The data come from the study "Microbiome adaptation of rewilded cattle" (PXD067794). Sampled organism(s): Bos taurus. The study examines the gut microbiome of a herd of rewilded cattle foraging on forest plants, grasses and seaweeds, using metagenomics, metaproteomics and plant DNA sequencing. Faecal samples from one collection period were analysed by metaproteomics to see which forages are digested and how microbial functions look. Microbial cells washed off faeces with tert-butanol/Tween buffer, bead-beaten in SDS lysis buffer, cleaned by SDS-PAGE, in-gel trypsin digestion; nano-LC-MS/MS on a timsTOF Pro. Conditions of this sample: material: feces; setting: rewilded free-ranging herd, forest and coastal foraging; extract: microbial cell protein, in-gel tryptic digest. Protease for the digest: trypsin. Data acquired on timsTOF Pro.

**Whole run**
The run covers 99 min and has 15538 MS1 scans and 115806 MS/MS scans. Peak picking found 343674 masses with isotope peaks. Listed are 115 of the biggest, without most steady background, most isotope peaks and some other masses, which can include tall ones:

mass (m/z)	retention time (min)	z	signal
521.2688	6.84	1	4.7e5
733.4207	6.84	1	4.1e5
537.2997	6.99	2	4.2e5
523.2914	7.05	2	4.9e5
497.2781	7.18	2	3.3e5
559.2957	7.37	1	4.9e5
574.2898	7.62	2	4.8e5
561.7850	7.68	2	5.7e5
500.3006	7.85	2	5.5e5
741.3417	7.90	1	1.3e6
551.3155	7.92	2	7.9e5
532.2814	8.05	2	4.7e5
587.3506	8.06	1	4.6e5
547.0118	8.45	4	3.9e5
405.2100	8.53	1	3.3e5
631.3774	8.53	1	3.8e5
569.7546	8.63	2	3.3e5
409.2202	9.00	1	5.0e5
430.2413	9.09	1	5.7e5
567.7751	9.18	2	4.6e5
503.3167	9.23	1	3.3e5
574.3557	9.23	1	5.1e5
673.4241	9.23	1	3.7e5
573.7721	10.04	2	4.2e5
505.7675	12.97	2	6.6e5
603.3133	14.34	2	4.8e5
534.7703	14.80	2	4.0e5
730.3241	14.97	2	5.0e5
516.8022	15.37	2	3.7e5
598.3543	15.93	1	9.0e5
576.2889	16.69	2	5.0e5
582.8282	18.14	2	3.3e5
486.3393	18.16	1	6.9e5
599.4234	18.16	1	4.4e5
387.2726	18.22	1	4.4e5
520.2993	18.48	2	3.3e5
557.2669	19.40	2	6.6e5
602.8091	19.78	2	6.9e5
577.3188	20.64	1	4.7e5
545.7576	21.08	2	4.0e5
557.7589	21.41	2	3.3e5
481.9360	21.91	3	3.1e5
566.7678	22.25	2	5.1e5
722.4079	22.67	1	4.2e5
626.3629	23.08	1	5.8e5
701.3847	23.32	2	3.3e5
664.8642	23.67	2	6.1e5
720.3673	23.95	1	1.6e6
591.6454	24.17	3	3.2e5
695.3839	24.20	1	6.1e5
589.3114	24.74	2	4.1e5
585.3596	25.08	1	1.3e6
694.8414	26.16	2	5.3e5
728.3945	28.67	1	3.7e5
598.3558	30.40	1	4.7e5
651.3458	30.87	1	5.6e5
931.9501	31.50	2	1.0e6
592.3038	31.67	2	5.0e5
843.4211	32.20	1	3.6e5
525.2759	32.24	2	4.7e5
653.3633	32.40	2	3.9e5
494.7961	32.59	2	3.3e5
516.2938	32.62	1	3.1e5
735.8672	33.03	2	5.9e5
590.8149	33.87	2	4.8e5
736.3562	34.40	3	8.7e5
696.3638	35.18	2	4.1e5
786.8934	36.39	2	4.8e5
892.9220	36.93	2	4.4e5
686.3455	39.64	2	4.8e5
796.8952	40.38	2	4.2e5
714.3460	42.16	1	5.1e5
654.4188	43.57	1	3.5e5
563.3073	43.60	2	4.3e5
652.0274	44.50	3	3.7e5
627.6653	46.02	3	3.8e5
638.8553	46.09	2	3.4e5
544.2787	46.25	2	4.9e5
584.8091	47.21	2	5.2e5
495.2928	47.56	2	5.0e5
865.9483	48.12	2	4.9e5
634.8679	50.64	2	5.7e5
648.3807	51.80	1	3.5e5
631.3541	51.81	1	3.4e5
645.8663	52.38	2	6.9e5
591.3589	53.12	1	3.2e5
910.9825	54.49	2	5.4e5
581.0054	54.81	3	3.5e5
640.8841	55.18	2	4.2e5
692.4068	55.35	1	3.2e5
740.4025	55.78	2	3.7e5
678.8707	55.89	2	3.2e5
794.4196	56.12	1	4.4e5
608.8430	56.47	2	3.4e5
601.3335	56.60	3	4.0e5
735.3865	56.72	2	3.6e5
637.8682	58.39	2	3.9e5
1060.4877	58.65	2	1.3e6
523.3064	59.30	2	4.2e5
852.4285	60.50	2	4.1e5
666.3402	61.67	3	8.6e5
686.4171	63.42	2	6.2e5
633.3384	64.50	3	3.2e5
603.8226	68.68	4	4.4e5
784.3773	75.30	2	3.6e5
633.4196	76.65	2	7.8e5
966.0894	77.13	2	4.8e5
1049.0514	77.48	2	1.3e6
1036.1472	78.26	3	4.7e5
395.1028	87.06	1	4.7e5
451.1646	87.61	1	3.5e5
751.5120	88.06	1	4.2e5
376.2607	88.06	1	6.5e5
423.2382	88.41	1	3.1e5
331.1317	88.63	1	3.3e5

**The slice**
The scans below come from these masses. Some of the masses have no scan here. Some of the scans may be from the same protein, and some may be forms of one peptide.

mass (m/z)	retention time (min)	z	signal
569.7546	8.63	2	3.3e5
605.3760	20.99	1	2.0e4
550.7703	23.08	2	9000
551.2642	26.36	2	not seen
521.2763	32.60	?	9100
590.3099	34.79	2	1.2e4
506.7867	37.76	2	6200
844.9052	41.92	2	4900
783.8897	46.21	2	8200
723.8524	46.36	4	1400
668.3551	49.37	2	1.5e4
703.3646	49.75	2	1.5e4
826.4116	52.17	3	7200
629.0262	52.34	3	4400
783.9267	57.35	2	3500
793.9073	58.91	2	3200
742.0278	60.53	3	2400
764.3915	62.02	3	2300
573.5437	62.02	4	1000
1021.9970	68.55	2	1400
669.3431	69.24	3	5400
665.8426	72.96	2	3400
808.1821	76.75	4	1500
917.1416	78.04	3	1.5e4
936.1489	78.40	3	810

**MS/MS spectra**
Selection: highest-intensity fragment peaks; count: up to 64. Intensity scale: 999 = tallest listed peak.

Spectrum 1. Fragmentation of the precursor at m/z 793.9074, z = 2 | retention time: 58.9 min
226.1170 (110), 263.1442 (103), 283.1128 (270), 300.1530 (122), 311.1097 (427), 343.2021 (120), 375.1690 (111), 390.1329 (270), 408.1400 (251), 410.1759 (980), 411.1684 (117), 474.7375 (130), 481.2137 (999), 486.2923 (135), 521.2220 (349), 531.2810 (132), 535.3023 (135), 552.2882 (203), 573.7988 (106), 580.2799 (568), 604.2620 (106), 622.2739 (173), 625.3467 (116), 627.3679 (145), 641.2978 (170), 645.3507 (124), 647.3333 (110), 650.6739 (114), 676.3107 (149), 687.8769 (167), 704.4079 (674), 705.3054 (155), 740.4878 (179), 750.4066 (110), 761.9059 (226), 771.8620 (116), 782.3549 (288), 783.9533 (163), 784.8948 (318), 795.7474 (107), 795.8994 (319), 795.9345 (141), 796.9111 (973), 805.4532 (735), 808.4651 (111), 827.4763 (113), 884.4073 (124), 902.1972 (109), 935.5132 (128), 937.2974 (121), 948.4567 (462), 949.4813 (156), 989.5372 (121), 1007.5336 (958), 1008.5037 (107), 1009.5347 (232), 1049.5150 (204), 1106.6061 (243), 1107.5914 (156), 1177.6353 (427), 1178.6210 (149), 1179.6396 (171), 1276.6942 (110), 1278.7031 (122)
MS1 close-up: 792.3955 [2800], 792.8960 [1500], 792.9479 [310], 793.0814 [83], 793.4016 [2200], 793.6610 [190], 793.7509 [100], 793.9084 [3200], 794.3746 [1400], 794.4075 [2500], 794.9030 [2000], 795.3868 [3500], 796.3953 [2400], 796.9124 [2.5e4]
Identified fragments:
m/z 283.1128: a2
m/z 311.1097: b2
m/z 410.1759: b3
m/z 481.2137: b4
m/z 552.2882: a5
m/z 580.2799: b5
m/z 704.4079: y6
m/z 761.9059: precursor-CH4SO^2+
m/z 782.3549: b6
m/z 784.8948: precursor-H2O^2+
m/z 805.4532: y7
m/z 989.5372: y8-H2O
m/z 1007.5336: y8
m/z 1106.6061: y9
m/z 1177.6353: y10
m/z 1276.6942: y11
Interpretation: M[Oxidation]YVAVW[Oxidation]TPYGVIR
Probability: 90%

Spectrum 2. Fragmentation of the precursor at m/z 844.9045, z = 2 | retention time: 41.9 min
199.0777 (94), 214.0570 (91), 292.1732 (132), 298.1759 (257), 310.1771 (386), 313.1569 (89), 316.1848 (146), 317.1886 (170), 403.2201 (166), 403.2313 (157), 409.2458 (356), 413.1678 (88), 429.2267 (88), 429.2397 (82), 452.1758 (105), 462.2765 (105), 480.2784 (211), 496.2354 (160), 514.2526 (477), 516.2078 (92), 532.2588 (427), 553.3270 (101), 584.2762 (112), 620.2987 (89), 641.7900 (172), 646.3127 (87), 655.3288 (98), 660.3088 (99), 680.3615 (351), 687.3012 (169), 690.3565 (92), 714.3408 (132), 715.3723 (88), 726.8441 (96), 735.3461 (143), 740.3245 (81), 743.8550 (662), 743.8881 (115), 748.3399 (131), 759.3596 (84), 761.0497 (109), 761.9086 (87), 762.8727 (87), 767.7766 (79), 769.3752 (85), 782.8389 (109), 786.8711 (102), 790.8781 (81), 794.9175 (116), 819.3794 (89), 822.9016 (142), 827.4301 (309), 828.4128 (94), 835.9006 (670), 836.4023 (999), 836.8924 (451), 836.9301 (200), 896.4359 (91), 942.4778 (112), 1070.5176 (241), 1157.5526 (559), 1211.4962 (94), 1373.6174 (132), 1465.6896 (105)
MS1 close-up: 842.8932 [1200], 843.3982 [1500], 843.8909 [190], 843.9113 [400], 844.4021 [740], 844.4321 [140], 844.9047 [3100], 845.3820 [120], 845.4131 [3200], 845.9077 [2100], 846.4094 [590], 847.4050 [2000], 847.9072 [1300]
Identified fragments:
m/z 298.1759: b3-H2O
m/z 310.1771: y2
m/z 316.1848: b3
m/z 403.2201: b4
m/z 409.2458: y3
m/z 480.2784: y4
m/z 514.2526: b5-H2O
m/z 532.2588: b5
m/z 680.3615: y6
m/z 687.3012: y12^2+
m/z 735.3461: y13-NH3^2+
m/z 743.8550: y13^2+
m/z 748.3399: b7
m/z 827.4301: y7
m/z 835.9006: precursor-H2O^2+
m/z 836.4023: precursor-NH3^2+
m/z 1070.5176: y9
m/z 1157.5526: y10
m/z 1373.6174: y12
Interpretation: TTLSESENFEAAVYK
Probability: 99%

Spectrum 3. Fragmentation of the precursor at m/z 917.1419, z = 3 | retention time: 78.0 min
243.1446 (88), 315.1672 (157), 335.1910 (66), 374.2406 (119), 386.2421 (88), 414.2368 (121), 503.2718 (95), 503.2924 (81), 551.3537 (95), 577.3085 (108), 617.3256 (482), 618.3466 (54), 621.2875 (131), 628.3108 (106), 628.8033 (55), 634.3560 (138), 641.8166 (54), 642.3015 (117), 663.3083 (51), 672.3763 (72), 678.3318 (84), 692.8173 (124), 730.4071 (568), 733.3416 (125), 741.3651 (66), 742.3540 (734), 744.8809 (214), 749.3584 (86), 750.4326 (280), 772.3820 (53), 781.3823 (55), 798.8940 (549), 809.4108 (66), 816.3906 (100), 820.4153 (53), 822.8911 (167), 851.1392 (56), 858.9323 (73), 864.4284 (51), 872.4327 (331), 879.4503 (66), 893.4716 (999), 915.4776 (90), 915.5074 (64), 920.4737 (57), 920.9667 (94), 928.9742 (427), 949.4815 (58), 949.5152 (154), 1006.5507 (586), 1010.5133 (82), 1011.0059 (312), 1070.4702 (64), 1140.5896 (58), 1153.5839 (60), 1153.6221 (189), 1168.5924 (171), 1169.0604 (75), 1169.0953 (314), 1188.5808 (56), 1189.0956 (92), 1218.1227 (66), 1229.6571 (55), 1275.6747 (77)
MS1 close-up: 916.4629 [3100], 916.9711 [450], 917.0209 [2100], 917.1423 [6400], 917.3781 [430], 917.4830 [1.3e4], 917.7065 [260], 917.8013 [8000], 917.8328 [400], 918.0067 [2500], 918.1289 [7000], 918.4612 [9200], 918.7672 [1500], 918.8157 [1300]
Identified fragments:
m/z 315.1672: b3
m/z 374.2406: y4
m/z 386.2421: a4
m/z 414.2368: b4
m/z 503.2924: y5
m/z 577.3085: y10^2+
m/z 617.3256: y6
m/z 621.2875: b13^2+
m/z 730.4071: y7
m/z 733.3416: b15-H2O^2+
m/z 742.3540: b15^2+
m/z 798.8940: b16^2+
m/z 872.4327: b17^2+
m/z 893.4716: y8
m/z 920.4737: b18-NH3^2+
m/z 928.9742: b18^2+
m/z 1006.5507: y9
m/z 1010.5133: b19^2+
m/z 1153.6221: y10
m/z 1168.5924: y22^2+
m/z 1169.0953: y22^2+ M+1
m/z 1188.5808: b22^2+
m/z 1218.1227: y23^2+
Interpretation: VTNVGDGTTHSTALELFLYLNEVAGK
Probability: 90%

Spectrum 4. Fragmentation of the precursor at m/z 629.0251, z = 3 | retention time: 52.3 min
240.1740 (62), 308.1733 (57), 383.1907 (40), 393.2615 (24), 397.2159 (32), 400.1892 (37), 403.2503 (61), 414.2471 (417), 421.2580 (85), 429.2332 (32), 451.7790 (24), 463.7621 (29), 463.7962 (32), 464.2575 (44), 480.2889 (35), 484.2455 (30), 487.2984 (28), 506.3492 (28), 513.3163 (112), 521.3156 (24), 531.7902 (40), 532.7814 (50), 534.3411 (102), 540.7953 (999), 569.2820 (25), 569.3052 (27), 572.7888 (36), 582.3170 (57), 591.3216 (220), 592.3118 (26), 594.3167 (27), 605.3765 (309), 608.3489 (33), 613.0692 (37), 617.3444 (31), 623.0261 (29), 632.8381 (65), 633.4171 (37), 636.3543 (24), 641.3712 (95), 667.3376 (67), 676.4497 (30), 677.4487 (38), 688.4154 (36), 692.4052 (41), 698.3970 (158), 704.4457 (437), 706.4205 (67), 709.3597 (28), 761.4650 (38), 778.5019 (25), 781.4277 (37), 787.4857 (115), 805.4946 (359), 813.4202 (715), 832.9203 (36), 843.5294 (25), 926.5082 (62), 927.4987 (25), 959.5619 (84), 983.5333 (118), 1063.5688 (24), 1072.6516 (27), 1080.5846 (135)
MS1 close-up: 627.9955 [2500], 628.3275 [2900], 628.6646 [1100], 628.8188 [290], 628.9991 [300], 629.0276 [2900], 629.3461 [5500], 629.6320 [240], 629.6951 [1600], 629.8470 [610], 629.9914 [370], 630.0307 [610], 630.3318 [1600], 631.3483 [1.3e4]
Identified fragments:
m/z 308.1733: b3
m/z 383.1907: internal PGLN[Deamidated]
m/z 393.2615: a4
m/z 397.2159: y4-NH3
m/z 403.2503: b8^2+
m/z 414.2471: y4
m/z 421.2580: b4
m/z 451.7790: b9^2+
m/z 463.7621: y9^2+
m/z 480.2889: b10^2+
m/z 506.3492: a5
m/z 513.3163: y5
m/z 534.3411: b5
m/z 540.7953: y11^2+
m/z 582.3170: y12-H2O^2+
m/z 591.3216: y12^2+
m/z 605.3765: b6
m/z 623.0261: precursor-H2O^3+
m/z 641.3712: y6
m/z 676.4497: a7
m/z 698.3970: y7
m/z 704.4457: b7
m/z 787.4857: b8-H2O
m/z 805.4946: b8
m/z 813.4202: y8
m/z 926.5082: y9
m/z 959.5619: b10
m/z 983.5333: y10
m/z 1063.5688: y11-NH3
m/z 1072.6516: b11
m/z 1080.5846: y11
Interpretation: GHLLLAVTPGLN[Deamidated]GQVPAAR
Probability: 99%

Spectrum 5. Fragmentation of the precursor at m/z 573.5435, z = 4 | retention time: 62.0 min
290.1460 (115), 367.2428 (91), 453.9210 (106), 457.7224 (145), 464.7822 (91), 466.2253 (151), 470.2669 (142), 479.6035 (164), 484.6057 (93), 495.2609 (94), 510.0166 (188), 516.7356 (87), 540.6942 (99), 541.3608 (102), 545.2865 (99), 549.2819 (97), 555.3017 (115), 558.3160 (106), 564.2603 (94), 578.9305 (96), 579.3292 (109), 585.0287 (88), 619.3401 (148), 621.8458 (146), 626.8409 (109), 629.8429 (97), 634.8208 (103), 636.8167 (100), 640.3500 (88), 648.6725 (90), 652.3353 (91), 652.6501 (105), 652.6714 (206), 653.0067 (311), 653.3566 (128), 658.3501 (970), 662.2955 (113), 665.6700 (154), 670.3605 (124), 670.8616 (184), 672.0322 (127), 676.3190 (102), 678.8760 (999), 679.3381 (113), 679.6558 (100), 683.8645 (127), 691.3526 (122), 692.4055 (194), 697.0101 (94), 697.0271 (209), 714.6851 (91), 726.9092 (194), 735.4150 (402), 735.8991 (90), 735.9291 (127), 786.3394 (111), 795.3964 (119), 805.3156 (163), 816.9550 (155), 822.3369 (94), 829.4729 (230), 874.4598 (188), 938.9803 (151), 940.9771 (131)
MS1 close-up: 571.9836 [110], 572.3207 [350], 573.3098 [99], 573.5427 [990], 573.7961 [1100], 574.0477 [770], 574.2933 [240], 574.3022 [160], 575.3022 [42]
Identified fragments:
m/z 579.3292: y4
m/z 621.8458: y10^2+
m/z 658.3501: y16^3+
m/z 670.3605: y11-NH3^2+
m/z 670.8616: y11-NH3^2+ M+1
m/z 678.8760: y11^2+
m/z 692.4055: y5
m/z 726.9092: y12-NH3^2+
m/z 735.4150: y12^2+
m/z 805.3156: b7-NH3
m/z 816.9550: y13^2+
m/z 822.3369: b7
m/z 829.4729: y6
m/z 874.4598: y14^2+
Interpretation: GFNPQDYLNVTNVHLFKER
Probability: 99%

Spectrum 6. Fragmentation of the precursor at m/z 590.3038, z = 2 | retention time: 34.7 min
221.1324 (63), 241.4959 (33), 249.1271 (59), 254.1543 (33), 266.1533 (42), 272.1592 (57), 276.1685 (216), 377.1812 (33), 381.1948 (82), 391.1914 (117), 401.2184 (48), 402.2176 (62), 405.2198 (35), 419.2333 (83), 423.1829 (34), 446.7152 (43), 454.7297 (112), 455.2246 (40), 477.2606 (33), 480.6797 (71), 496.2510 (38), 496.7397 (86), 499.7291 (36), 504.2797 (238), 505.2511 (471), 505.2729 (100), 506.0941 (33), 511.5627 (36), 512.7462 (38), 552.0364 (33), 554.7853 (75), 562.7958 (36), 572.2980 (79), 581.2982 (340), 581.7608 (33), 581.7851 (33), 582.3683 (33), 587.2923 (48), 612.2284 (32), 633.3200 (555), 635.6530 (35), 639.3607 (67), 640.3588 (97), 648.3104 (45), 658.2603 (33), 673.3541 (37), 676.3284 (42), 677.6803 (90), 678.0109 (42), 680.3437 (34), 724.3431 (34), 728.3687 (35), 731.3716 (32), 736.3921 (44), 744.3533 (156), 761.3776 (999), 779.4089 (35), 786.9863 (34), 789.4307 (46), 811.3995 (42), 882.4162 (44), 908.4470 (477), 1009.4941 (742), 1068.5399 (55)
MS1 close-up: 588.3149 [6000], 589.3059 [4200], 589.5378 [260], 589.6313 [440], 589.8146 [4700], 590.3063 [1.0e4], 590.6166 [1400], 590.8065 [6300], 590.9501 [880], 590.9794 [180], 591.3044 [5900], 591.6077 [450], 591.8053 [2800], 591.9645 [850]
Identified fragments:
m/z 254.1543: b3-H2O
m/z 272.1592: b3
m/z 276.1685: y2
m/z 377.1812: internal TFQ
m/z 381.1948: y6^2+
m/z 391.1914: y3
m/z 401.2184: b4-H2O
m/z 419.2333: b4
m/z 454.7297: y7^2+
m/z 496.2510: y8-H2O^2+
m/z 496.7397: y8-NH3^2+
m/z 504.2797: y4
m/z 505.2511: y8^2+
m/z 554.7853: y9^2+
m/z 581.2982: precursor-H2O^2+
m/z 581.7851: precursor-NH3^2+
m/z 633.3200: y5
m/z 676.3284: b6
m/z 744.3533: y6-NH3
m/z 761.3776: y6
m/z 908.4470: y7
m/z 1009.4941: y8
Interpretation: AVTFQELDTR
Probability: 99%

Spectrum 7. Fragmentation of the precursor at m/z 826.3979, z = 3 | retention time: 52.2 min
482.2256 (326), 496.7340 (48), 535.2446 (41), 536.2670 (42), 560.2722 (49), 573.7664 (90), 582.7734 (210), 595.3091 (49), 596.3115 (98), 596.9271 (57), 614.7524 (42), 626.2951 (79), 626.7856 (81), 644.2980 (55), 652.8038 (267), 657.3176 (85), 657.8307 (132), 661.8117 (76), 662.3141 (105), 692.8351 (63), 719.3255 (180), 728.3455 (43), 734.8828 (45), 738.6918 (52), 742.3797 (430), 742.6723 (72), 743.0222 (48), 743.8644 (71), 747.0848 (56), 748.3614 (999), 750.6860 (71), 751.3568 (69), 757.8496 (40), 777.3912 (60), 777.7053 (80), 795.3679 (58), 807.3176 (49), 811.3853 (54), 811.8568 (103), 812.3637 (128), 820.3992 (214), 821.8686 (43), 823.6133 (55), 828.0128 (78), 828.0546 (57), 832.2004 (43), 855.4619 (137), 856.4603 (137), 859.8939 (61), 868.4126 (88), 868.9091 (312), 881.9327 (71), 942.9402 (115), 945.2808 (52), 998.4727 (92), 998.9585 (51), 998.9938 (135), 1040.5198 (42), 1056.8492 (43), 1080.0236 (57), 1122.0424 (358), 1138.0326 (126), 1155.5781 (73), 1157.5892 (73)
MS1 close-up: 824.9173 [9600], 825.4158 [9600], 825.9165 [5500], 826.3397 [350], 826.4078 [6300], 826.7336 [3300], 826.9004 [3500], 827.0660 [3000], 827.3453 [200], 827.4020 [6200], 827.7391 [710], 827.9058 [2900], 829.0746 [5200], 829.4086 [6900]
Identified fragments:
m/z 482.2256: y4
m/z 496.7340: b9^2+
m/z 573.7664: b11-H2O^2+
m/z 582.7734: b11^2+
m/z 595.3091: y5
m/z 626.2951: b12^2+
m/z 652.8038: b13-H2O^2+
m/z 657.3176: y12^2+
m/z 661.8117: b13^2+
m/z 662.3141: b13^2+ M+1
m/z 692.8351: y13^2+
m/z 719.3255: b14^2+
m/z 742.3797: y6
m/z 748.3614: y21^3+
m/z 811.8568: b16^2+
m/z 812.3637: b16^2+ M+1
m/z 820.3992: precursor-H2O^3+
m/z 855.4619: y7
m/z 856.4603: y7 M+1
m/z 859.8939: b17-NH3^2+
m/z 868.4126: b17^2+
m/z 998.4727: b19^2+
m/z 1080.0236: b20^2+
m/z 1122.0424: y21^2+
m/z 1155.5781: y10
Interpretation: FSPDGNRFATASADGQIFIYDGK
Probability: 99%

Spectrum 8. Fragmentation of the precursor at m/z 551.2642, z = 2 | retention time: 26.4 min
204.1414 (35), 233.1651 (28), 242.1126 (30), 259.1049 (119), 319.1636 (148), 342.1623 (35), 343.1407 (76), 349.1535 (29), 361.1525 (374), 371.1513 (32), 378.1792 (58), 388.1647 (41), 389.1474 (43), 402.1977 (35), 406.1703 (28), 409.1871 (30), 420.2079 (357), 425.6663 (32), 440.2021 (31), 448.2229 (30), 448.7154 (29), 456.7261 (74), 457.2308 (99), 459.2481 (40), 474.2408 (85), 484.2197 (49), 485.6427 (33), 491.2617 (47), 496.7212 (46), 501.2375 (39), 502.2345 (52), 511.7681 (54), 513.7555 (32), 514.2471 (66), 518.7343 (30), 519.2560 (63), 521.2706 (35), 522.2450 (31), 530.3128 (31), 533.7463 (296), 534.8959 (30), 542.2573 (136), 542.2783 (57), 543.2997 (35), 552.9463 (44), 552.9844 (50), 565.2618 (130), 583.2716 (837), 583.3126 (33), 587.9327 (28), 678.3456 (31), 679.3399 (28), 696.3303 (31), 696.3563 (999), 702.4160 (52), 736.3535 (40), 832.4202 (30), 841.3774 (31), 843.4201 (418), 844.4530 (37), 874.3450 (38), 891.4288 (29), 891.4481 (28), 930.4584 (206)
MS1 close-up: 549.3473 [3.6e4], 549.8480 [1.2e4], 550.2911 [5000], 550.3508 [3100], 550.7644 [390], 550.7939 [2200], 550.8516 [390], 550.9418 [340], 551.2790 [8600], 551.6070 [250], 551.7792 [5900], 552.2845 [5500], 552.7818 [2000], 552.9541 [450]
Identified fragments:
m/z 259.1049: b3
m/z 319.1636: y3
m/z 349.1535: internal NSF
m/z 378.1792: a4
m/z 388.1647: b4-H2O
m/z 389.1474: b4-NH3
m/z 402.1977: y4-H2O
m/z 406.1703: b4
m/z 420.2079: y4
m/z 456.7261: y8-H2O^2+
m/z 491.2617: a5
m/z 501.2375: b5-H2O
m/z 502.2345: b5-NH3
m/z 513.7555: y9-H2O^2+
m/z 514.2471: y9-NH3^2+
m/z 519.2560: b5
m/z 542.2573: precursor-H2O^2+
m/z 565.2618: y5-H2O
m/z 583.2716: y5
m/z 678.3456: y6-H2O
m/z 679.3399: y6-NH3
m/z 696.3563: y6
m/z 843.4201: y7
m/z 930.4584: y8
Interpretation: GNSFLYTN[Deamidated]GK
Probability: 95%

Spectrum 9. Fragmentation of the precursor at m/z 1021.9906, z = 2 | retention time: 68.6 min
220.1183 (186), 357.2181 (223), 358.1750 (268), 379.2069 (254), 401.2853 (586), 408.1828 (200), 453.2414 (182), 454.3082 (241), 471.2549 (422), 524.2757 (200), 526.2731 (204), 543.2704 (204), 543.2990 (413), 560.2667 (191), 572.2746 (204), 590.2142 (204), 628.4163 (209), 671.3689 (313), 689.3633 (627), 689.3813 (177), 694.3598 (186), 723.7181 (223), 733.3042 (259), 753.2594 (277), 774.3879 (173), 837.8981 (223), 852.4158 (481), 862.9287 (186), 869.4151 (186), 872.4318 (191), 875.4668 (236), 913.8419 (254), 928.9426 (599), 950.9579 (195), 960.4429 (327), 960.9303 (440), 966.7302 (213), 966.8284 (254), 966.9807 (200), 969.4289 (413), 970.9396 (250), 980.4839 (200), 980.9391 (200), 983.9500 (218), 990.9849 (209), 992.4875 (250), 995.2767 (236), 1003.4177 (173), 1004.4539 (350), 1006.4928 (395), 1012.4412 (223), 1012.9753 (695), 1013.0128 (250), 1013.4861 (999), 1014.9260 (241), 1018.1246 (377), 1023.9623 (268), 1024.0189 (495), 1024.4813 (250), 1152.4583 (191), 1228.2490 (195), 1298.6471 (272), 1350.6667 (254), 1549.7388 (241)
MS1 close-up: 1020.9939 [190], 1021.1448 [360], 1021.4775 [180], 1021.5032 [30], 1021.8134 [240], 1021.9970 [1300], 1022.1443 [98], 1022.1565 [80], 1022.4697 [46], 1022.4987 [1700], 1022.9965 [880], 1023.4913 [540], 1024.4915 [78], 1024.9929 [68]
Identified fragments: none made
Interpretation: no confident match

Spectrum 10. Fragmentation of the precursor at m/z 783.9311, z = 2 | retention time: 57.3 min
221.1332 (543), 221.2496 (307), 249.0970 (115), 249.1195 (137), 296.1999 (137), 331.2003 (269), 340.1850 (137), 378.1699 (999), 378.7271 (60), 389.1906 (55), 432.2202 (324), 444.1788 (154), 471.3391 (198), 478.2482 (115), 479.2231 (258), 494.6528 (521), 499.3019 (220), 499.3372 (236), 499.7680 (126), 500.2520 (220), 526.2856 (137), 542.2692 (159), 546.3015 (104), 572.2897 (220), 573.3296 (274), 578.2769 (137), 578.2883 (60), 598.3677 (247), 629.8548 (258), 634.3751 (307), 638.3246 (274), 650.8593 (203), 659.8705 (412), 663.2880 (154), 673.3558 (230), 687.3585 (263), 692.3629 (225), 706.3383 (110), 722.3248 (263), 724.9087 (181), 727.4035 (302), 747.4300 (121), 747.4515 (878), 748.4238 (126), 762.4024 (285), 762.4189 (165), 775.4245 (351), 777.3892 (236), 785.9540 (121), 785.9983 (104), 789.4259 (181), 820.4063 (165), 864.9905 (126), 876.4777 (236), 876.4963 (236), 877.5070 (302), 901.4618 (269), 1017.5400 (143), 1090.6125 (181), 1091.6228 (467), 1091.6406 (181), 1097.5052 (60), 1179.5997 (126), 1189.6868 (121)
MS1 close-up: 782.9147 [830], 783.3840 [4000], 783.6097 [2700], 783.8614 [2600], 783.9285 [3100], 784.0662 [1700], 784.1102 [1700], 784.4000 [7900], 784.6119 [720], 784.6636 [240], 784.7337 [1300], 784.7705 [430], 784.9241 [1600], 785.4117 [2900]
Identified fragments:
m/z 249.1195: b2
m/z 340.1850: internal LEP
m/z 378.1699: b3
m/z 578.2769: b5
m/z 650.8593: y11-H2O^2+
m/z 659.8705: y11^2+
m/z 673.3558: b6-H2O
m/z 747.4515: y6
m/z 775.4245: precursor-NH3^2+
m/z 820.4063: b7
m/z 876.4963: y7
m/z 1090.6125: y9
m/z 1189.6868: y10
Interpretation: TFEVTLEPLSFKR
Probability: 99%

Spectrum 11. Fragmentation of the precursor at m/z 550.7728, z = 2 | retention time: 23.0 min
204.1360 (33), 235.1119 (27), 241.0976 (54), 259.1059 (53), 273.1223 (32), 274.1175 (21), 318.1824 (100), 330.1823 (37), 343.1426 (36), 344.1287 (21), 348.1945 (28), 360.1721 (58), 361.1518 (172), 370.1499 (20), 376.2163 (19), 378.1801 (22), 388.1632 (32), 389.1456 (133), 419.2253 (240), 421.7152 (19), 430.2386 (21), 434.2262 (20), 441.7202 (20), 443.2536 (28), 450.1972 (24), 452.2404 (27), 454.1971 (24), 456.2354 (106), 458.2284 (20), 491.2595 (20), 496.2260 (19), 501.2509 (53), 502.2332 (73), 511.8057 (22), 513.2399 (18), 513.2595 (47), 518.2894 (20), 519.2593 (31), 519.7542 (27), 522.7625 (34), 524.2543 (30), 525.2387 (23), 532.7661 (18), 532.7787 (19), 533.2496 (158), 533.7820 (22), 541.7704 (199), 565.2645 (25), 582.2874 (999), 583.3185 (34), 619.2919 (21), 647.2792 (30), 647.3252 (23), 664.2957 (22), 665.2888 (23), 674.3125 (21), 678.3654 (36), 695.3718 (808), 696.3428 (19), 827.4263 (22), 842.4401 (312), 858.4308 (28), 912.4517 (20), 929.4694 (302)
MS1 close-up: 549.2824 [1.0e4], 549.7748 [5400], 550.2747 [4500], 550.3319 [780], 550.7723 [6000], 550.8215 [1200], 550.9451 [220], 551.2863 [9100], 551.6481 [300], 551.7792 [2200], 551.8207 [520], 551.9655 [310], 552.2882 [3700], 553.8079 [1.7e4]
Against scan 8, the neutral mass is about 0.98 Da lighter. Recurring here: scan 8's b3 and b5. Shifted by that mass: scan 8's y3 to 318.1824, y4 to 419.2253, y5 to 582.2874, y6 to 695.3718, y7 to 842.4401.
Identified fragments:
m/z 204.1360: y2
m/z 241.0976: b3-H2O
m/z 259.1059: b3
m/z 273.1223: internal TNG
m/z 318.1824: y3
m/z 348.1945: y6^2+
m/z 388.1632: b4-H2O
m/z 389.1456: b4-NH3
m/z 419.2253: y4
m/z 456.2354: y8-H2O^2+
m/z 491.2595: a5
m/z 501.2509: b5-H2O
m/z 502.2332: b5-NH3
m/z 513.2595: y9-H2O^2+
m/z 519.2593: b5
m/z 541.7704: precursor-H2O^2+
m/z 565.2645: y5-NH3
m/z 582.2874: y5
m/z 664.2957: b6-H2O
m/z 665.2888: b6-NH3
m/z 695.3718: y6
m/z 842.4401: y7
m/z 912.4517: y8-NH3
m/z 929.4694: y8
Interpretation: GNSFLYTNGK
Probability: 99%

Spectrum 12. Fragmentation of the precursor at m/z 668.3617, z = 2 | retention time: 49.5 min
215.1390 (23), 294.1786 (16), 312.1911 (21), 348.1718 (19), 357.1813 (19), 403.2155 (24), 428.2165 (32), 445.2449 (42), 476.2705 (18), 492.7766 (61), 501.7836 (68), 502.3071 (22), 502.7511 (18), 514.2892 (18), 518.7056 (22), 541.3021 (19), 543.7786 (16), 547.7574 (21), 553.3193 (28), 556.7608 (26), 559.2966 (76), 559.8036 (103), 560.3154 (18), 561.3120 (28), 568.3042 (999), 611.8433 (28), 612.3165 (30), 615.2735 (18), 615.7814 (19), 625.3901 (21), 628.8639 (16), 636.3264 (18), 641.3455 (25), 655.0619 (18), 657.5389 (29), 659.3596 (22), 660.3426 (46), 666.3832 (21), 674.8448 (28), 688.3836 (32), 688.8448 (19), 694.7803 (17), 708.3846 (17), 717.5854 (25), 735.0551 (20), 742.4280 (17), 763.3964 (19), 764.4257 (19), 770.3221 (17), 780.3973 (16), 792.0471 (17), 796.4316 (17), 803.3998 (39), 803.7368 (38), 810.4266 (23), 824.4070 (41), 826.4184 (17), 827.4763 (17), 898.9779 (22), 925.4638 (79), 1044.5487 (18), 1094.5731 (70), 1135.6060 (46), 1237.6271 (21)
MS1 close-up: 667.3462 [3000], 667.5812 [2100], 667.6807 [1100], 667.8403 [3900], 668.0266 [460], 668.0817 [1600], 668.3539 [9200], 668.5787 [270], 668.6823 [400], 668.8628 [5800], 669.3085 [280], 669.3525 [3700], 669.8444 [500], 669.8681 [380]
Identified fragments:
m/z 294.1786: y2
m/z 357.1813: b3
m/z 428.2165: b4
m/z 541.3021: b5
m/z 659.3596: precursor-H2O^2+
m/z 666.3832: y6
m/z 1094.5731: y10
Interpretation: IQDALEITGTFK
Probability: 90%

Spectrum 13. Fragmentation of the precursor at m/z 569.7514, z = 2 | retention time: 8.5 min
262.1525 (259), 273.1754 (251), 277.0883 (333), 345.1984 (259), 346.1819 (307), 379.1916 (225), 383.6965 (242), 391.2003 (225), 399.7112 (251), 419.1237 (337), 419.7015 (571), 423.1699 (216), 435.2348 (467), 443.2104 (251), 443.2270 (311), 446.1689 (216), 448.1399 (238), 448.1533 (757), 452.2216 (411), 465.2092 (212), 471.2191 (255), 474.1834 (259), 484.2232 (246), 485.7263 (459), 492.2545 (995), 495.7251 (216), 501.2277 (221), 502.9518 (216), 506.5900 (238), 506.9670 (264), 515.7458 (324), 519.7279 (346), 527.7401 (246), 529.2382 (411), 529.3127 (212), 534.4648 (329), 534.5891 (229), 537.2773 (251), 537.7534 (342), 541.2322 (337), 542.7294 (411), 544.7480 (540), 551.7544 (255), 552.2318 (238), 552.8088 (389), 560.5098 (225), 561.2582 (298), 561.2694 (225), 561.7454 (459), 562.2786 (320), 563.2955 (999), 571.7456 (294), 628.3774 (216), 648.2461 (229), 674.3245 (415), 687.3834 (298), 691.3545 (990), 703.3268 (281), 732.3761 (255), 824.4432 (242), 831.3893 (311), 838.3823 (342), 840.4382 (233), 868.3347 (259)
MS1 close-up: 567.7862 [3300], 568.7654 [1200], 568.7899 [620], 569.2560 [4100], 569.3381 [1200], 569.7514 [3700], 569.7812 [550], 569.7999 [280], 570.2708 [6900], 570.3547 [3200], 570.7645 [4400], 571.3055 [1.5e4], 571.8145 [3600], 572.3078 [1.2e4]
Identified fragments:
m/z 346.1819: y6^2+
m/z 419.7015: y7^2+
m/z 435.2348: y3
m/z 448.1533: b4
m/z 452.2216: y8-CH4SO^2+
m/z 484.2232: y8^2+
m/z 492.2545: y4
m/z 537.7534: precursor-CH4SO^2+
m/z 541.2322: y9^2+
m/z 563.2955: y5
m/z 674.3245: y6-NH3
m/z 691.3545: y6
m/z 838.3823: y7
Interpretation: GNEM[Oxidation]QAGYPR
Probability: 99%

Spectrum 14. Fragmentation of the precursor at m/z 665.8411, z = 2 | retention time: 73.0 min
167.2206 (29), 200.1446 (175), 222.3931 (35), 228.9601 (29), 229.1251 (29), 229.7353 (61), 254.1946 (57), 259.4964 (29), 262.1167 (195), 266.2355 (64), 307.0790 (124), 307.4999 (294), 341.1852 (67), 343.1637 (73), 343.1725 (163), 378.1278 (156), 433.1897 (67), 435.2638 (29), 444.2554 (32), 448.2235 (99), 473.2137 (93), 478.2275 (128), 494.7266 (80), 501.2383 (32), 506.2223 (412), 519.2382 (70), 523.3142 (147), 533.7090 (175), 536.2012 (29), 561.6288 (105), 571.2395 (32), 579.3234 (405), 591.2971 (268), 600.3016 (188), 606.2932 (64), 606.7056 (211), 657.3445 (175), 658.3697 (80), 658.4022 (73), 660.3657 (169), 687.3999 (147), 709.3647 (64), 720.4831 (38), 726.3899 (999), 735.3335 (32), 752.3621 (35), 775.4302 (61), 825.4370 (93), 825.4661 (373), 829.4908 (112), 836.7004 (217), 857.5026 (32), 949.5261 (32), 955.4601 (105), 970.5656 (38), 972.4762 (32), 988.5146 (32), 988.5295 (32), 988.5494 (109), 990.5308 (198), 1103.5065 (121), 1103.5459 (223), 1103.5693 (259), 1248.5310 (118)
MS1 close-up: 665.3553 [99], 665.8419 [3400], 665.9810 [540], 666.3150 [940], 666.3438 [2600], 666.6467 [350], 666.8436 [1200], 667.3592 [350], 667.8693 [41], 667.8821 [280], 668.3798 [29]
Identified fragments:
m/z 343.1637: b3
m/z 435.2638: y3
m/z 478.2275: a4
m/z 506.2223: b4
m/z 579.3234: y5
m/z 600.3016: y10-NH3^2+
m/z 709.3647: y6-NH3
m/z 726.3899: y6
m/z 735.3335: b6-NH3
m/z 752.3621: b6
m/z 825.4661: y7
m/z 988.5295: y8
m/z 1103.5459: y9
Interpretation: NLDYVFGSFLR
Probability: 99%

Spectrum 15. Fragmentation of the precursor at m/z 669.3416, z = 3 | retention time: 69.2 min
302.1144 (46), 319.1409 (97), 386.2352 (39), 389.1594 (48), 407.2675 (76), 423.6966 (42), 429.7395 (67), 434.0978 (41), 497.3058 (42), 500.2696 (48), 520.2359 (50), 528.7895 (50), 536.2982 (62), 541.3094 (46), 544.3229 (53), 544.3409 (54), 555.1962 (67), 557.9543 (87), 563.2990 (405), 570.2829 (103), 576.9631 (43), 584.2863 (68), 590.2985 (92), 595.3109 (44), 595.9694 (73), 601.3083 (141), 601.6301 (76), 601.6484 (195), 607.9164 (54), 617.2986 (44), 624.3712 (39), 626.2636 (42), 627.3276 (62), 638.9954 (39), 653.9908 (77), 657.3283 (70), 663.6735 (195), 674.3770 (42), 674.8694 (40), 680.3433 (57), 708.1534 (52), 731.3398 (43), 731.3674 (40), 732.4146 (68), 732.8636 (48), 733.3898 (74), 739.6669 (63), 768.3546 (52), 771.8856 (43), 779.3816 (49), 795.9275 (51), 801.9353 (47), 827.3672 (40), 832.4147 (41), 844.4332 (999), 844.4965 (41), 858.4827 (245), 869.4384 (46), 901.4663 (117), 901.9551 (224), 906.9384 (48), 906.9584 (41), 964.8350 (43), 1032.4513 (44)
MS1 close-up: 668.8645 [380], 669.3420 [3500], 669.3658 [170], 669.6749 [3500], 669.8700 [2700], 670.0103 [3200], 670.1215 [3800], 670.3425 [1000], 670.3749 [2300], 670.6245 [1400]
Relative to scan 5, the neutral mass is about 285.14 Da lighter. Moved by the same mass, divided by the ion's charge: that scan's y5 to 407.2675 (y3 here), y6 to 544.3229 (y4 here), y11^2+ to 536.2982 (y9^2+ here), y13^2+ to 674.3770 (y11^2+ here), y16^3+ to 563.2990 (y14^3+ here).
Identified fragments:
m/z 302.1144: b3-NH3
m/z 319.1409: b3
m/z 407.2675: y3
m/z 429.7395: y7^2+
m/z 536.2982: y9^2+
m/z 544.3229: y4
m/z 563.2990: y14^3+
m/z 601.3083: y15^3+
m/z 601.6484: y15^3+ M+1
m/z 663.6735: precursor-NH3^3+
m/z 674.3770: y11^2+
m/z 731.3398: internal PQDYLN
m/z 795.9275: y13^2+
m/z 844.4332: y14^2+
m/z 858.4827: y7
m/z 901.4663: y15^2+
m/z 1032.4513: b9-NH3
Interpretation: GFNPQDYLNVTNVHLFK
Probability: 99%

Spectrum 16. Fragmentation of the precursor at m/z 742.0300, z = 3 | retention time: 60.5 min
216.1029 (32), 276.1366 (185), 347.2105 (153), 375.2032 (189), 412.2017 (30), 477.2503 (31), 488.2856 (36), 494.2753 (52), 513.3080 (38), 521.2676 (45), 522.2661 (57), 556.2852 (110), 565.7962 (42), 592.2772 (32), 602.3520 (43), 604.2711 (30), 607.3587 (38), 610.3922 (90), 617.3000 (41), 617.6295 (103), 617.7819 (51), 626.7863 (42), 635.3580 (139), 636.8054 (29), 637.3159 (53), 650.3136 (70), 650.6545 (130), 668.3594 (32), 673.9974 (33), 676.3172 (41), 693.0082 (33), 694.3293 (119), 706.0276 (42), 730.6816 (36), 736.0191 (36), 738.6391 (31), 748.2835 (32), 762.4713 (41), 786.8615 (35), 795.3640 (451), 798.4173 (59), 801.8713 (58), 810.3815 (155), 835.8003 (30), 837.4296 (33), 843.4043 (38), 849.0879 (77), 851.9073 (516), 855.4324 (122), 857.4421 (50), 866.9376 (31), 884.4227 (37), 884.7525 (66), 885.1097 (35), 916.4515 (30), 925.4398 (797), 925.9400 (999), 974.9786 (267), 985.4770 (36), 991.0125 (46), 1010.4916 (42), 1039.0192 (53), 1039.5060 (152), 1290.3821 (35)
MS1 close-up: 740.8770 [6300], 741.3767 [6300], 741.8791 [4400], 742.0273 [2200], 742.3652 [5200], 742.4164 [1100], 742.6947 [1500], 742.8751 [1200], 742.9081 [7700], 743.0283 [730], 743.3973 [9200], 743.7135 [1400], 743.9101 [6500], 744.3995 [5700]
Identified fragments:
m/z 276.1366: b3
m/z 347.2105: a4
m/z 375.2032: b4
m/z 494.2753: a5
m/z 521.2676: y10^2+
m/z 522.2661: b5
m/z 556.2852: y5
m/z 607.3587: a6
m/z 635.3580: b6
m/z 636.8054: y13^2+
m/z 673.9974: y19^3+
m/z 693.0082: y20^3+
m/z 694.3293: y14^2+
m/z 736.0191: precursor-H2O^3+
m/z 786.8615: y15-NH3^2+
m/z 795.3640: y15^2+
m/z 798.4173: y7
m/z 837.4296: b7
m/z 843.4043: y16-NH3^2+
m/z 851.9073: y16^2+
m/z 855.4324: y8
m/z 916.4515: y17-H2O^2+
m/z 925.4398: y17^2+
m/z 925.9400: y17^2+ M+1
m/z 974.9786: y18^2+
m/z 1010.4916: y19^2+
m/z 1039.0192: y20^2+
m/z 1039.5060: b9
Interpretation: FGAVFLW[Oxidation]DSGSSVGEITGHNK
Probability: 90%

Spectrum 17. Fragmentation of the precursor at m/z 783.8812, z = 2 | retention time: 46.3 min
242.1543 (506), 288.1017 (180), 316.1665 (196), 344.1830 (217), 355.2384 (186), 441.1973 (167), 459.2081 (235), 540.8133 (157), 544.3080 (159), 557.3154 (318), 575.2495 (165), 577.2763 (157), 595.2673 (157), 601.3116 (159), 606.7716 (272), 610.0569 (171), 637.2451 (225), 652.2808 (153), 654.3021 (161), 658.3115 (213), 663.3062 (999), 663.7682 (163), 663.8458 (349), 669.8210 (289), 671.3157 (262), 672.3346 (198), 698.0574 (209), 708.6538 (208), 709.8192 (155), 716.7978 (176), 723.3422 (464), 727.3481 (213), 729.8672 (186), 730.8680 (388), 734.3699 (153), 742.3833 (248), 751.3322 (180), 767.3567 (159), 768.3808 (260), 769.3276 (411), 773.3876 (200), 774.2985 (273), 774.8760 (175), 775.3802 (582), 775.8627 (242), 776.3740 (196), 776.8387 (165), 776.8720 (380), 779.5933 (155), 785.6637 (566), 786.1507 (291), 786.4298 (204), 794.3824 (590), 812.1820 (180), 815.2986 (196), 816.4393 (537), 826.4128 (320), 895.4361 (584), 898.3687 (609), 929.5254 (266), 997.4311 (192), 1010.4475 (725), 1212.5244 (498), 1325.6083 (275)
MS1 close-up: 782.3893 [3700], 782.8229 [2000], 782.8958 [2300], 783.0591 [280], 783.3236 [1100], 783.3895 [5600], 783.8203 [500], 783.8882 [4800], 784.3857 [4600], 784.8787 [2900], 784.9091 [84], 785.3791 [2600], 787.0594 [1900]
Identified fragments:
m/z 242.1543: b2
m/z 316.1665: internal IW[Oxidation]
m/z 355.2384: b3
m/z 557.3154: b4
m/z 606.7716: y10^2+
m/z 654.3021: y11-H2O^2+
m/z 663.3062: y11^2+
m/z 672.3346: b5
m/z 723.3422: y6
m/z 727.3481: y12^2+
m/z 773.3876: b6
m/z 774.8760: precursor-H2O^2+
m/z 775.3802: precursor-NH3^2+
m/z 776.3740: y7-H2O
m/z 794.3824: y7
m/z 826.4128: b7-H2O
m/z 895.4361: y8
m/z 1010.4475: y9
m/z 1212.5244: y10
m/z 1325.6083: y11
Interpretation: LQIW[Oxidation]DTAGQESFR
Probability: 90%

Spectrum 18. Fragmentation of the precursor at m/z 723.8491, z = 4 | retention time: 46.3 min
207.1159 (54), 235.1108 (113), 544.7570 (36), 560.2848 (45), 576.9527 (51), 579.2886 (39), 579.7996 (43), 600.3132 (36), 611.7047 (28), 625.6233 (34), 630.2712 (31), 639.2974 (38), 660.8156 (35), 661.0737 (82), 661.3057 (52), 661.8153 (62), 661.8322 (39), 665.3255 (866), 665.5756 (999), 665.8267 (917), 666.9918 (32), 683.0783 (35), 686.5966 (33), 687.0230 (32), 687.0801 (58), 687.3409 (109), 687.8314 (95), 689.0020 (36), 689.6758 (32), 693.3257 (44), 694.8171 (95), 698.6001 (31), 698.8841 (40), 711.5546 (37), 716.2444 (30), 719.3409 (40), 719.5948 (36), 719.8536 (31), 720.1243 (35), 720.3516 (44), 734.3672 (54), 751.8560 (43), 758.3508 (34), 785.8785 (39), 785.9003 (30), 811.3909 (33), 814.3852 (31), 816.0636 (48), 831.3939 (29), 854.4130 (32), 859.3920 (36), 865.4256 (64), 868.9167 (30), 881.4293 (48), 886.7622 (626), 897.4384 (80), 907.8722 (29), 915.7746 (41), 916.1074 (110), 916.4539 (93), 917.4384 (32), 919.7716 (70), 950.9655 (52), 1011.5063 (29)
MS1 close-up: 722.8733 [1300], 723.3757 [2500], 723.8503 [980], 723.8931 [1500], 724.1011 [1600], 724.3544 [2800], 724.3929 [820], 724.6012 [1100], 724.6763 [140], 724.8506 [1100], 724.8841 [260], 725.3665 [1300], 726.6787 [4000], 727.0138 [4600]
Against scan 7, the neutral mass is about 415.20 Da heavier. The peaks in common include that scan's b13^2+. Moved by the same mass, divided by the ion's charge: scan 7's y4 to 897.4384 (y8 here), y21^3+ to 886.7622 (y25^3+ here).
Identified fragments:
m/z 207.1159: y6^3+
m/z 235.1108: b2
m/z 576.9527: y16^3+
m/z 579.2886: y10^2+
m/z 661.8153: b13^2+
m/z 665.3255: y25^4+
m/z 665.5756: y25^4+ M+1
m/z 665.8267: y25^4+ M+2
m/z 687.0801: y26^4+
m/z 719.3409: precursor-H2O^4+
m/z 719.5948: precursor-NH3^4+
m/z 719.8536: y13-NH3^2+
m/z 720.3516: y13-NH3^2+ M+1
m/z 734.3672: y7
m/z 785.9003: y14^2+
m/z 816.0636: y23^3+
m/z 854.4130: y24^3+
m/z 859.3920: b17-H2O^2+
m/z 886.7622: y25^3+
m/z 897.4384: y8
m/z 915.7746: y26^3+
m/z 916.1074: b26^3+
m/z 950.9655: y18^2+
Interpretation: FSPDGNRFATASADGQIFIYDGKTGEK
Probability: 90%

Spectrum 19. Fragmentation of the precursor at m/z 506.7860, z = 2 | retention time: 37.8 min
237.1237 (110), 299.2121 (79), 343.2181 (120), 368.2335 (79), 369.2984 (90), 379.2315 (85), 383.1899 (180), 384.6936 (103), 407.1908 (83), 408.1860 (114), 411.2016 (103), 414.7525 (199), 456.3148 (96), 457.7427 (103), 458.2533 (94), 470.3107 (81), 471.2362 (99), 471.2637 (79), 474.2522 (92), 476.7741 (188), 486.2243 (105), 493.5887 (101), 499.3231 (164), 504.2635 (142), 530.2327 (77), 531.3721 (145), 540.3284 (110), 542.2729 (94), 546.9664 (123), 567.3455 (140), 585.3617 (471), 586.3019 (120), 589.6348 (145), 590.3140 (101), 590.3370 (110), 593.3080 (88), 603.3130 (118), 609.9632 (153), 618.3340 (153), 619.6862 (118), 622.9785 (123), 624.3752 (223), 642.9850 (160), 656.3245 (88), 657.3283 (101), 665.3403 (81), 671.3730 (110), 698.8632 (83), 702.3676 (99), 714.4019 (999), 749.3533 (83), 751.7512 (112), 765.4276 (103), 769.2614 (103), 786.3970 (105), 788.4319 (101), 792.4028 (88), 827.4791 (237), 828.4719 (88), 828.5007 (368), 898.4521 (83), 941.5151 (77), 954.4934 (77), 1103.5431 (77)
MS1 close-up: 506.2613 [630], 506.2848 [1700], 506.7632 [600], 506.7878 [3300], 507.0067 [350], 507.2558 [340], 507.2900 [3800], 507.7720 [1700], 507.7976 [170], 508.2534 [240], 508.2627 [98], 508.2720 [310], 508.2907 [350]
Identified fragments:
m/z 456.3148: y4
m/z 471.2637: y8^2+
m/z 567.3455: y5-H2O
m/z 585.3617: y5
m/z 656.3245: b6
m/z 714.4019: y6
m/z 827.4791: y7
m/z 941.5151: y8
Interpretation: ANLEEVLPK
Probability: 99%

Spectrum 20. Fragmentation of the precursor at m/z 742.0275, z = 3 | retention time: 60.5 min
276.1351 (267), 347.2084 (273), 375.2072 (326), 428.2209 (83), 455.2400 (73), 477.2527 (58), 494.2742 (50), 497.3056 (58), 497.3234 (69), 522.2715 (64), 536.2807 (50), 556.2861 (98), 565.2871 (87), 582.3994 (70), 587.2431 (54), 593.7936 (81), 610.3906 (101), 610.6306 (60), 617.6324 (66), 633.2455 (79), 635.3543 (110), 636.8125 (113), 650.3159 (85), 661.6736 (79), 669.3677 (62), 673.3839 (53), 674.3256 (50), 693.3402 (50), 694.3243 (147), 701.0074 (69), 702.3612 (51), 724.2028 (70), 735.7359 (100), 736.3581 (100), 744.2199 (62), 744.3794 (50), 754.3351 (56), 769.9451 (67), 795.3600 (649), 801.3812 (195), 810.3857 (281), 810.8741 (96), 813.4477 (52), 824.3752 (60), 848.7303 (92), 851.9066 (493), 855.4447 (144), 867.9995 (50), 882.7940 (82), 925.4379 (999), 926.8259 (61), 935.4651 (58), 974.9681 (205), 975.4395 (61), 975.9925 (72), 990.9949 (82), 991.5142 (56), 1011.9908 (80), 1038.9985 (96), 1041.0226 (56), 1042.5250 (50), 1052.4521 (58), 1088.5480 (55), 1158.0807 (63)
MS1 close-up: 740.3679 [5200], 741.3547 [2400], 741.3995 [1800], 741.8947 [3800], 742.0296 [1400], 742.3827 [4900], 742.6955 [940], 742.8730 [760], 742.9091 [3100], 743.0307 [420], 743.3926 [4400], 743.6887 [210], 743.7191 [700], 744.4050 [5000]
Same precursor as scan 16 and at about the same time. Recurring here: that scan's y8, y13^2+, y14^2+, y15^2+, y16^2+, y17^2+, y18^2+ and y20^2+.
Identified fragments:
m/z 276.1351: b3
m/z 347.2084: a4
m/z 375.2072: b4
m/z 428.2209: y8^2+
m/z 455.2400: y4
m/z 494.2742: a5
m/z 522.2715: b5
m/z 556.2861: y5
m/z 635.3543: b6
m/z 636.8125: y13^2+
m/z 650.3159: y18^3+
m/z 669.3677: y6
m/z 694.3243: y14^2+
m/z 736.3581: precursor-NH3^3+
m/z 795.3600: y15^2+
m/z 851.9066: y16^2+
m/z 855.4447: y8
m/z 925.4379: y17^2+
m/z 974.9681: y18^2+
m/z 1038.9985: y20^2+
Interpretation: FGAVFLW[Oxidation]DSGSSVGEITGHNK
Probability: 90%

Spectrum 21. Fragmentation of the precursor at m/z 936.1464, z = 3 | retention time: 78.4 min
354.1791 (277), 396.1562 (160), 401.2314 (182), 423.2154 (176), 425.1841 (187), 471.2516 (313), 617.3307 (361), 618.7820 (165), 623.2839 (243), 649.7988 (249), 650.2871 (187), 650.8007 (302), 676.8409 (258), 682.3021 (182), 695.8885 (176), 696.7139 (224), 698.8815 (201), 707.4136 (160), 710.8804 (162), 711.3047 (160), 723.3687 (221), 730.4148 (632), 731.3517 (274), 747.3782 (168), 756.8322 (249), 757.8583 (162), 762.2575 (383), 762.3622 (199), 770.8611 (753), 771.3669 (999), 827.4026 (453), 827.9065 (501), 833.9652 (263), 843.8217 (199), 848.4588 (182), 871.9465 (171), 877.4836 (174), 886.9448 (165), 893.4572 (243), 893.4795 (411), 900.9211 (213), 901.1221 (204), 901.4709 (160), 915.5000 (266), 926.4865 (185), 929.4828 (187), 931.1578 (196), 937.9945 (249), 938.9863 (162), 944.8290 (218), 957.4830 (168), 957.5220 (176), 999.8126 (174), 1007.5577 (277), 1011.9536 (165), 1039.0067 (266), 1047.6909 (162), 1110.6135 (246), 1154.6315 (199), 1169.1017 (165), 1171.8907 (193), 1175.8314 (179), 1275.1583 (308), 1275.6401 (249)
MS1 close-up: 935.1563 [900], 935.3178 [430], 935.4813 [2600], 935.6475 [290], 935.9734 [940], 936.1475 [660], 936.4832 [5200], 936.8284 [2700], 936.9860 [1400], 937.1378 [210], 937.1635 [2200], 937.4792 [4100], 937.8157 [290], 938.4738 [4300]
Identified fragments:
m/z 354.1791: b3-H2O
m/z 471.2516: b4
m/z 617.3307: y6
m/z 649.7988: b13^2+
m/z 682.3021: b7-H2O
m/z 730.4148: y7
m/z 762.3622: b15-NH3^2+
m/z 770.8611: b15^2+
m/z 771.3669: b15^2+ M+1
m/z 827.4026: b16^2+
m/z 827.9065: b16^2+ M+1
m/z 893.4795: y8
m/z 957.4830: b18^2+
m/z 1039.0067: b19^2+
m/z 1275.1583: y24^2+
Interpretation: [Carbamidomethyl]-VTNVGDGTTHSTALELFLYLNEVAGK
Probability: 35%

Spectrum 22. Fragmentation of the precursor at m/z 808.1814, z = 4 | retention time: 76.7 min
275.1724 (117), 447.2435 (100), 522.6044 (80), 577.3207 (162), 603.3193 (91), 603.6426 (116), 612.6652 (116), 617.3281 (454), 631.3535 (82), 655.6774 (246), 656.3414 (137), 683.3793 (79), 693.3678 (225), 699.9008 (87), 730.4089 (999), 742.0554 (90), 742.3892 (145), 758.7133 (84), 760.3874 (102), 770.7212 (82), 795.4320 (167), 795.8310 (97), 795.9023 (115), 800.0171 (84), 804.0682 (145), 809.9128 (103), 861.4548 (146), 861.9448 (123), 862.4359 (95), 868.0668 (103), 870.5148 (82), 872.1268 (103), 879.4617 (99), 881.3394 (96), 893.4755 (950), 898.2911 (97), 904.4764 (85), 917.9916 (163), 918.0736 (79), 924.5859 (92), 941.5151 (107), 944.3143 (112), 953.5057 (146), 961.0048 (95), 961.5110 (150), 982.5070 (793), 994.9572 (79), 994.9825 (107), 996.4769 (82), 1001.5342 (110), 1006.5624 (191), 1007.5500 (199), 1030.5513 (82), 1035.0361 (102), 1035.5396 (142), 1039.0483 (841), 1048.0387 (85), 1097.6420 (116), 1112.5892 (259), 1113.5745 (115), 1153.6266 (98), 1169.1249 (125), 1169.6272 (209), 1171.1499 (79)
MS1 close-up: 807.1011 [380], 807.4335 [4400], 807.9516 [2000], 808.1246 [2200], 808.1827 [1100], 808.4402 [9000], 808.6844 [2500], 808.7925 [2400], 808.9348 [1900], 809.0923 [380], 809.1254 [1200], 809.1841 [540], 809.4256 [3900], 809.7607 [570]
Relative to scan 3, the neutral mass is about 480.29 Da heavier. Shared peaks include scan 3's y6, y7, y8, y9, y10 and y10^2+. Moved by the same mass, divided by the ion's charge: scan 3's b15^2+ to 982.5070 (b20^2+ here), b16^2+ to 1039.0483 (b21^2+ here), b17^2+ to 1112.5892 (b22^2+ here), b18^2+ to 1169.1249 (b23^2+ here).
Identified fragments:
m/z 275.1724: y3
m/z 447.2435: y8^2+
m/z 577.3207: y10^2+
m/z 617.3281: y6
m/z 730.4089: y7
m/z 742.0554: b22^3+
m/z 742.3892: b22^3+ M+1
m/z 760.3874: y21^3+
m/z 861.4548: b18^2+
m/z 893.4755: y8
m/z 917.9916: b19^2+
m/z 982.5070: b20^2+
m/z 1006.5624: y9
m/z 1030.5513: b21-NH3^2+
m/z 1039.0483: b21^2+
m/z 1112.5892: b22^2+
m/z 1153.6266: y10
m/z 1169.1249: b23^2+
m/z 1169.6272: b23^2+ M+1
Interpretation: GVPVKVTNVGDGTTHSTALELFLYLNEVAGK
Probability: 90%

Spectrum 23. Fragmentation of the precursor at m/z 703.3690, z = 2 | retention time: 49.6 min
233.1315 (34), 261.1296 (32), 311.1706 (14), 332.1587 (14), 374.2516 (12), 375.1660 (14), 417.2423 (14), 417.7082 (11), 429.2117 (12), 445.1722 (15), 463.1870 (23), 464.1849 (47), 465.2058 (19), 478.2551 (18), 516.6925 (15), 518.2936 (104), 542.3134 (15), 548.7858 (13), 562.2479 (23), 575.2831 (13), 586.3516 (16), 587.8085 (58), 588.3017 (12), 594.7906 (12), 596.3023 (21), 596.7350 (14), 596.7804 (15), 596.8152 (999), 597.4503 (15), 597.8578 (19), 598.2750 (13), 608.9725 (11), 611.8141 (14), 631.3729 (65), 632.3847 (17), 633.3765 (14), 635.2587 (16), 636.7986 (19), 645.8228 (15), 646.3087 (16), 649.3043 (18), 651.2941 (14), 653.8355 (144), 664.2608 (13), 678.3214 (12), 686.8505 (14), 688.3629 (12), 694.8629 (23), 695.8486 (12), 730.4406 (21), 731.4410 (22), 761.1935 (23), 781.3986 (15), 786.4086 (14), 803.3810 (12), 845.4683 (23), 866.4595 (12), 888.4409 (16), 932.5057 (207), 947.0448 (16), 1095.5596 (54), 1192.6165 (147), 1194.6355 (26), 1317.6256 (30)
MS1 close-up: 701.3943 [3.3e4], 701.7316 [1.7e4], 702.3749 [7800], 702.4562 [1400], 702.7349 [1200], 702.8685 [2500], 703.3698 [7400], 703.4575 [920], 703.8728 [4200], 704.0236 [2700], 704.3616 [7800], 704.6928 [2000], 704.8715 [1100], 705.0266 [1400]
Identified fragments: none made
Interpretation: unassigned

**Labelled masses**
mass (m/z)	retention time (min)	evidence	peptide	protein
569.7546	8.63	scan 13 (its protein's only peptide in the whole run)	GNEM[Oxidation]QAGYPR	MMP3 (rests on one peptide)
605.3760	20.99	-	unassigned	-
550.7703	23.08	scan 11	GNSFLYTNGK	WDR1
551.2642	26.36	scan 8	GNSFLYTN[Deamidated]GK	WDR1
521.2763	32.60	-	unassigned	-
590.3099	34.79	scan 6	AVTFQELDTR	SLC27A5
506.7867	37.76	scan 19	ANLEEVLPK	SLC27A5
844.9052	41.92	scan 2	TTLSESENFEAAVYK	NAAA
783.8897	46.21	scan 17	LQIW[Oxidation]DTAGQESFR	RAB2A
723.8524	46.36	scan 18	FSPDGNRFATASADGQIFIYDGKTGEK	WDR1
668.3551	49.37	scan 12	IQDALEITGTFK	SLC27A5
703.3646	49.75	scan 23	unassigned	-
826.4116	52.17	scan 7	FSPDGNRFATASADGQIFIYDGK	WDR1
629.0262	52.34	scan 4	GHLLLAVTPGLN[Deamidated]GQVPAAR	TAPBP
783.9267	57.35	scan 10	TFEVTLEPLSFKR	F13A1
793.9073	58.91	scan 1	M[Oxidation]YVAVW[Oxidation]TPYGVIR	F13A1
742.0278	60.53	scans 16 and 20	FGAVFLW[Oxidation]DSGSSVGEITGHNK	WDR1
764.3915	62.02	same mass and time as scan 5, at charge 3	GFNPQDYLNVTNVHLFKER	F13A1
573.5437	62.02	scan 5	GFNPQDYLNVTNVHLFKER	F13A1
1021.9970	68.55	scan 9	unassigned	-
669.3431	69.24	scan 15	GFNPQDYLNVTNVHLFK	F13A1
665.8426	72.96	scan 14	NLDYVFGSFLR	NAAA
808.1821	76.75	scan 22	GVPVKVTNVGDGTTHSTALELFLYLNEVAGK	ASS1
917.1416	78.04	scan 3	VTNVGDGTTHSTALELFLYLNEVAGK	ASS1
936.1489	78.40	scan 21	[Carbamidomethyl]-VTNVGDGTTHSTALELFLYLNEVAGK (only a guess)	ASS1, if the peptide is right

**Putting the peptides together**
- Scans 1, 5, 10 and 15: 4 peptides of Coagulation factor XIII A chain (F13A1, F1MW44). These scans cover residues 39-57, 160-172 and 573-585 of its 732 residues.
- Scans 2 and 14: 2 peptides of N-acylethanolamine-hydrolyzing acid amidase (NAAA, A6QPL8). These scans cover residues 143-153 and 222-236 of its 357 residues.
- Scans 3 and 22: 2 peptides of Argininosuccinate synthase (ASS1, P14568). These scans cover residues 230-260 of its 412 residues. Scan 21 may belong here too.
- Scans 6, 12 and 19: 3 peptides of long-chain-fatty-acid--CoA ligase (SLC27A5, A6QM10). These scans cover residues 142-151, 233-241 and 631-642 of its 690 residues.
- Scans 7, 8, 11, 16, 18 and 20: 4 peptides of WD repeat-containing protein 1 (WDR1, Q2KJH4). These scans cover residues 29-38, 127-147 and 197-223 of its 606 residues.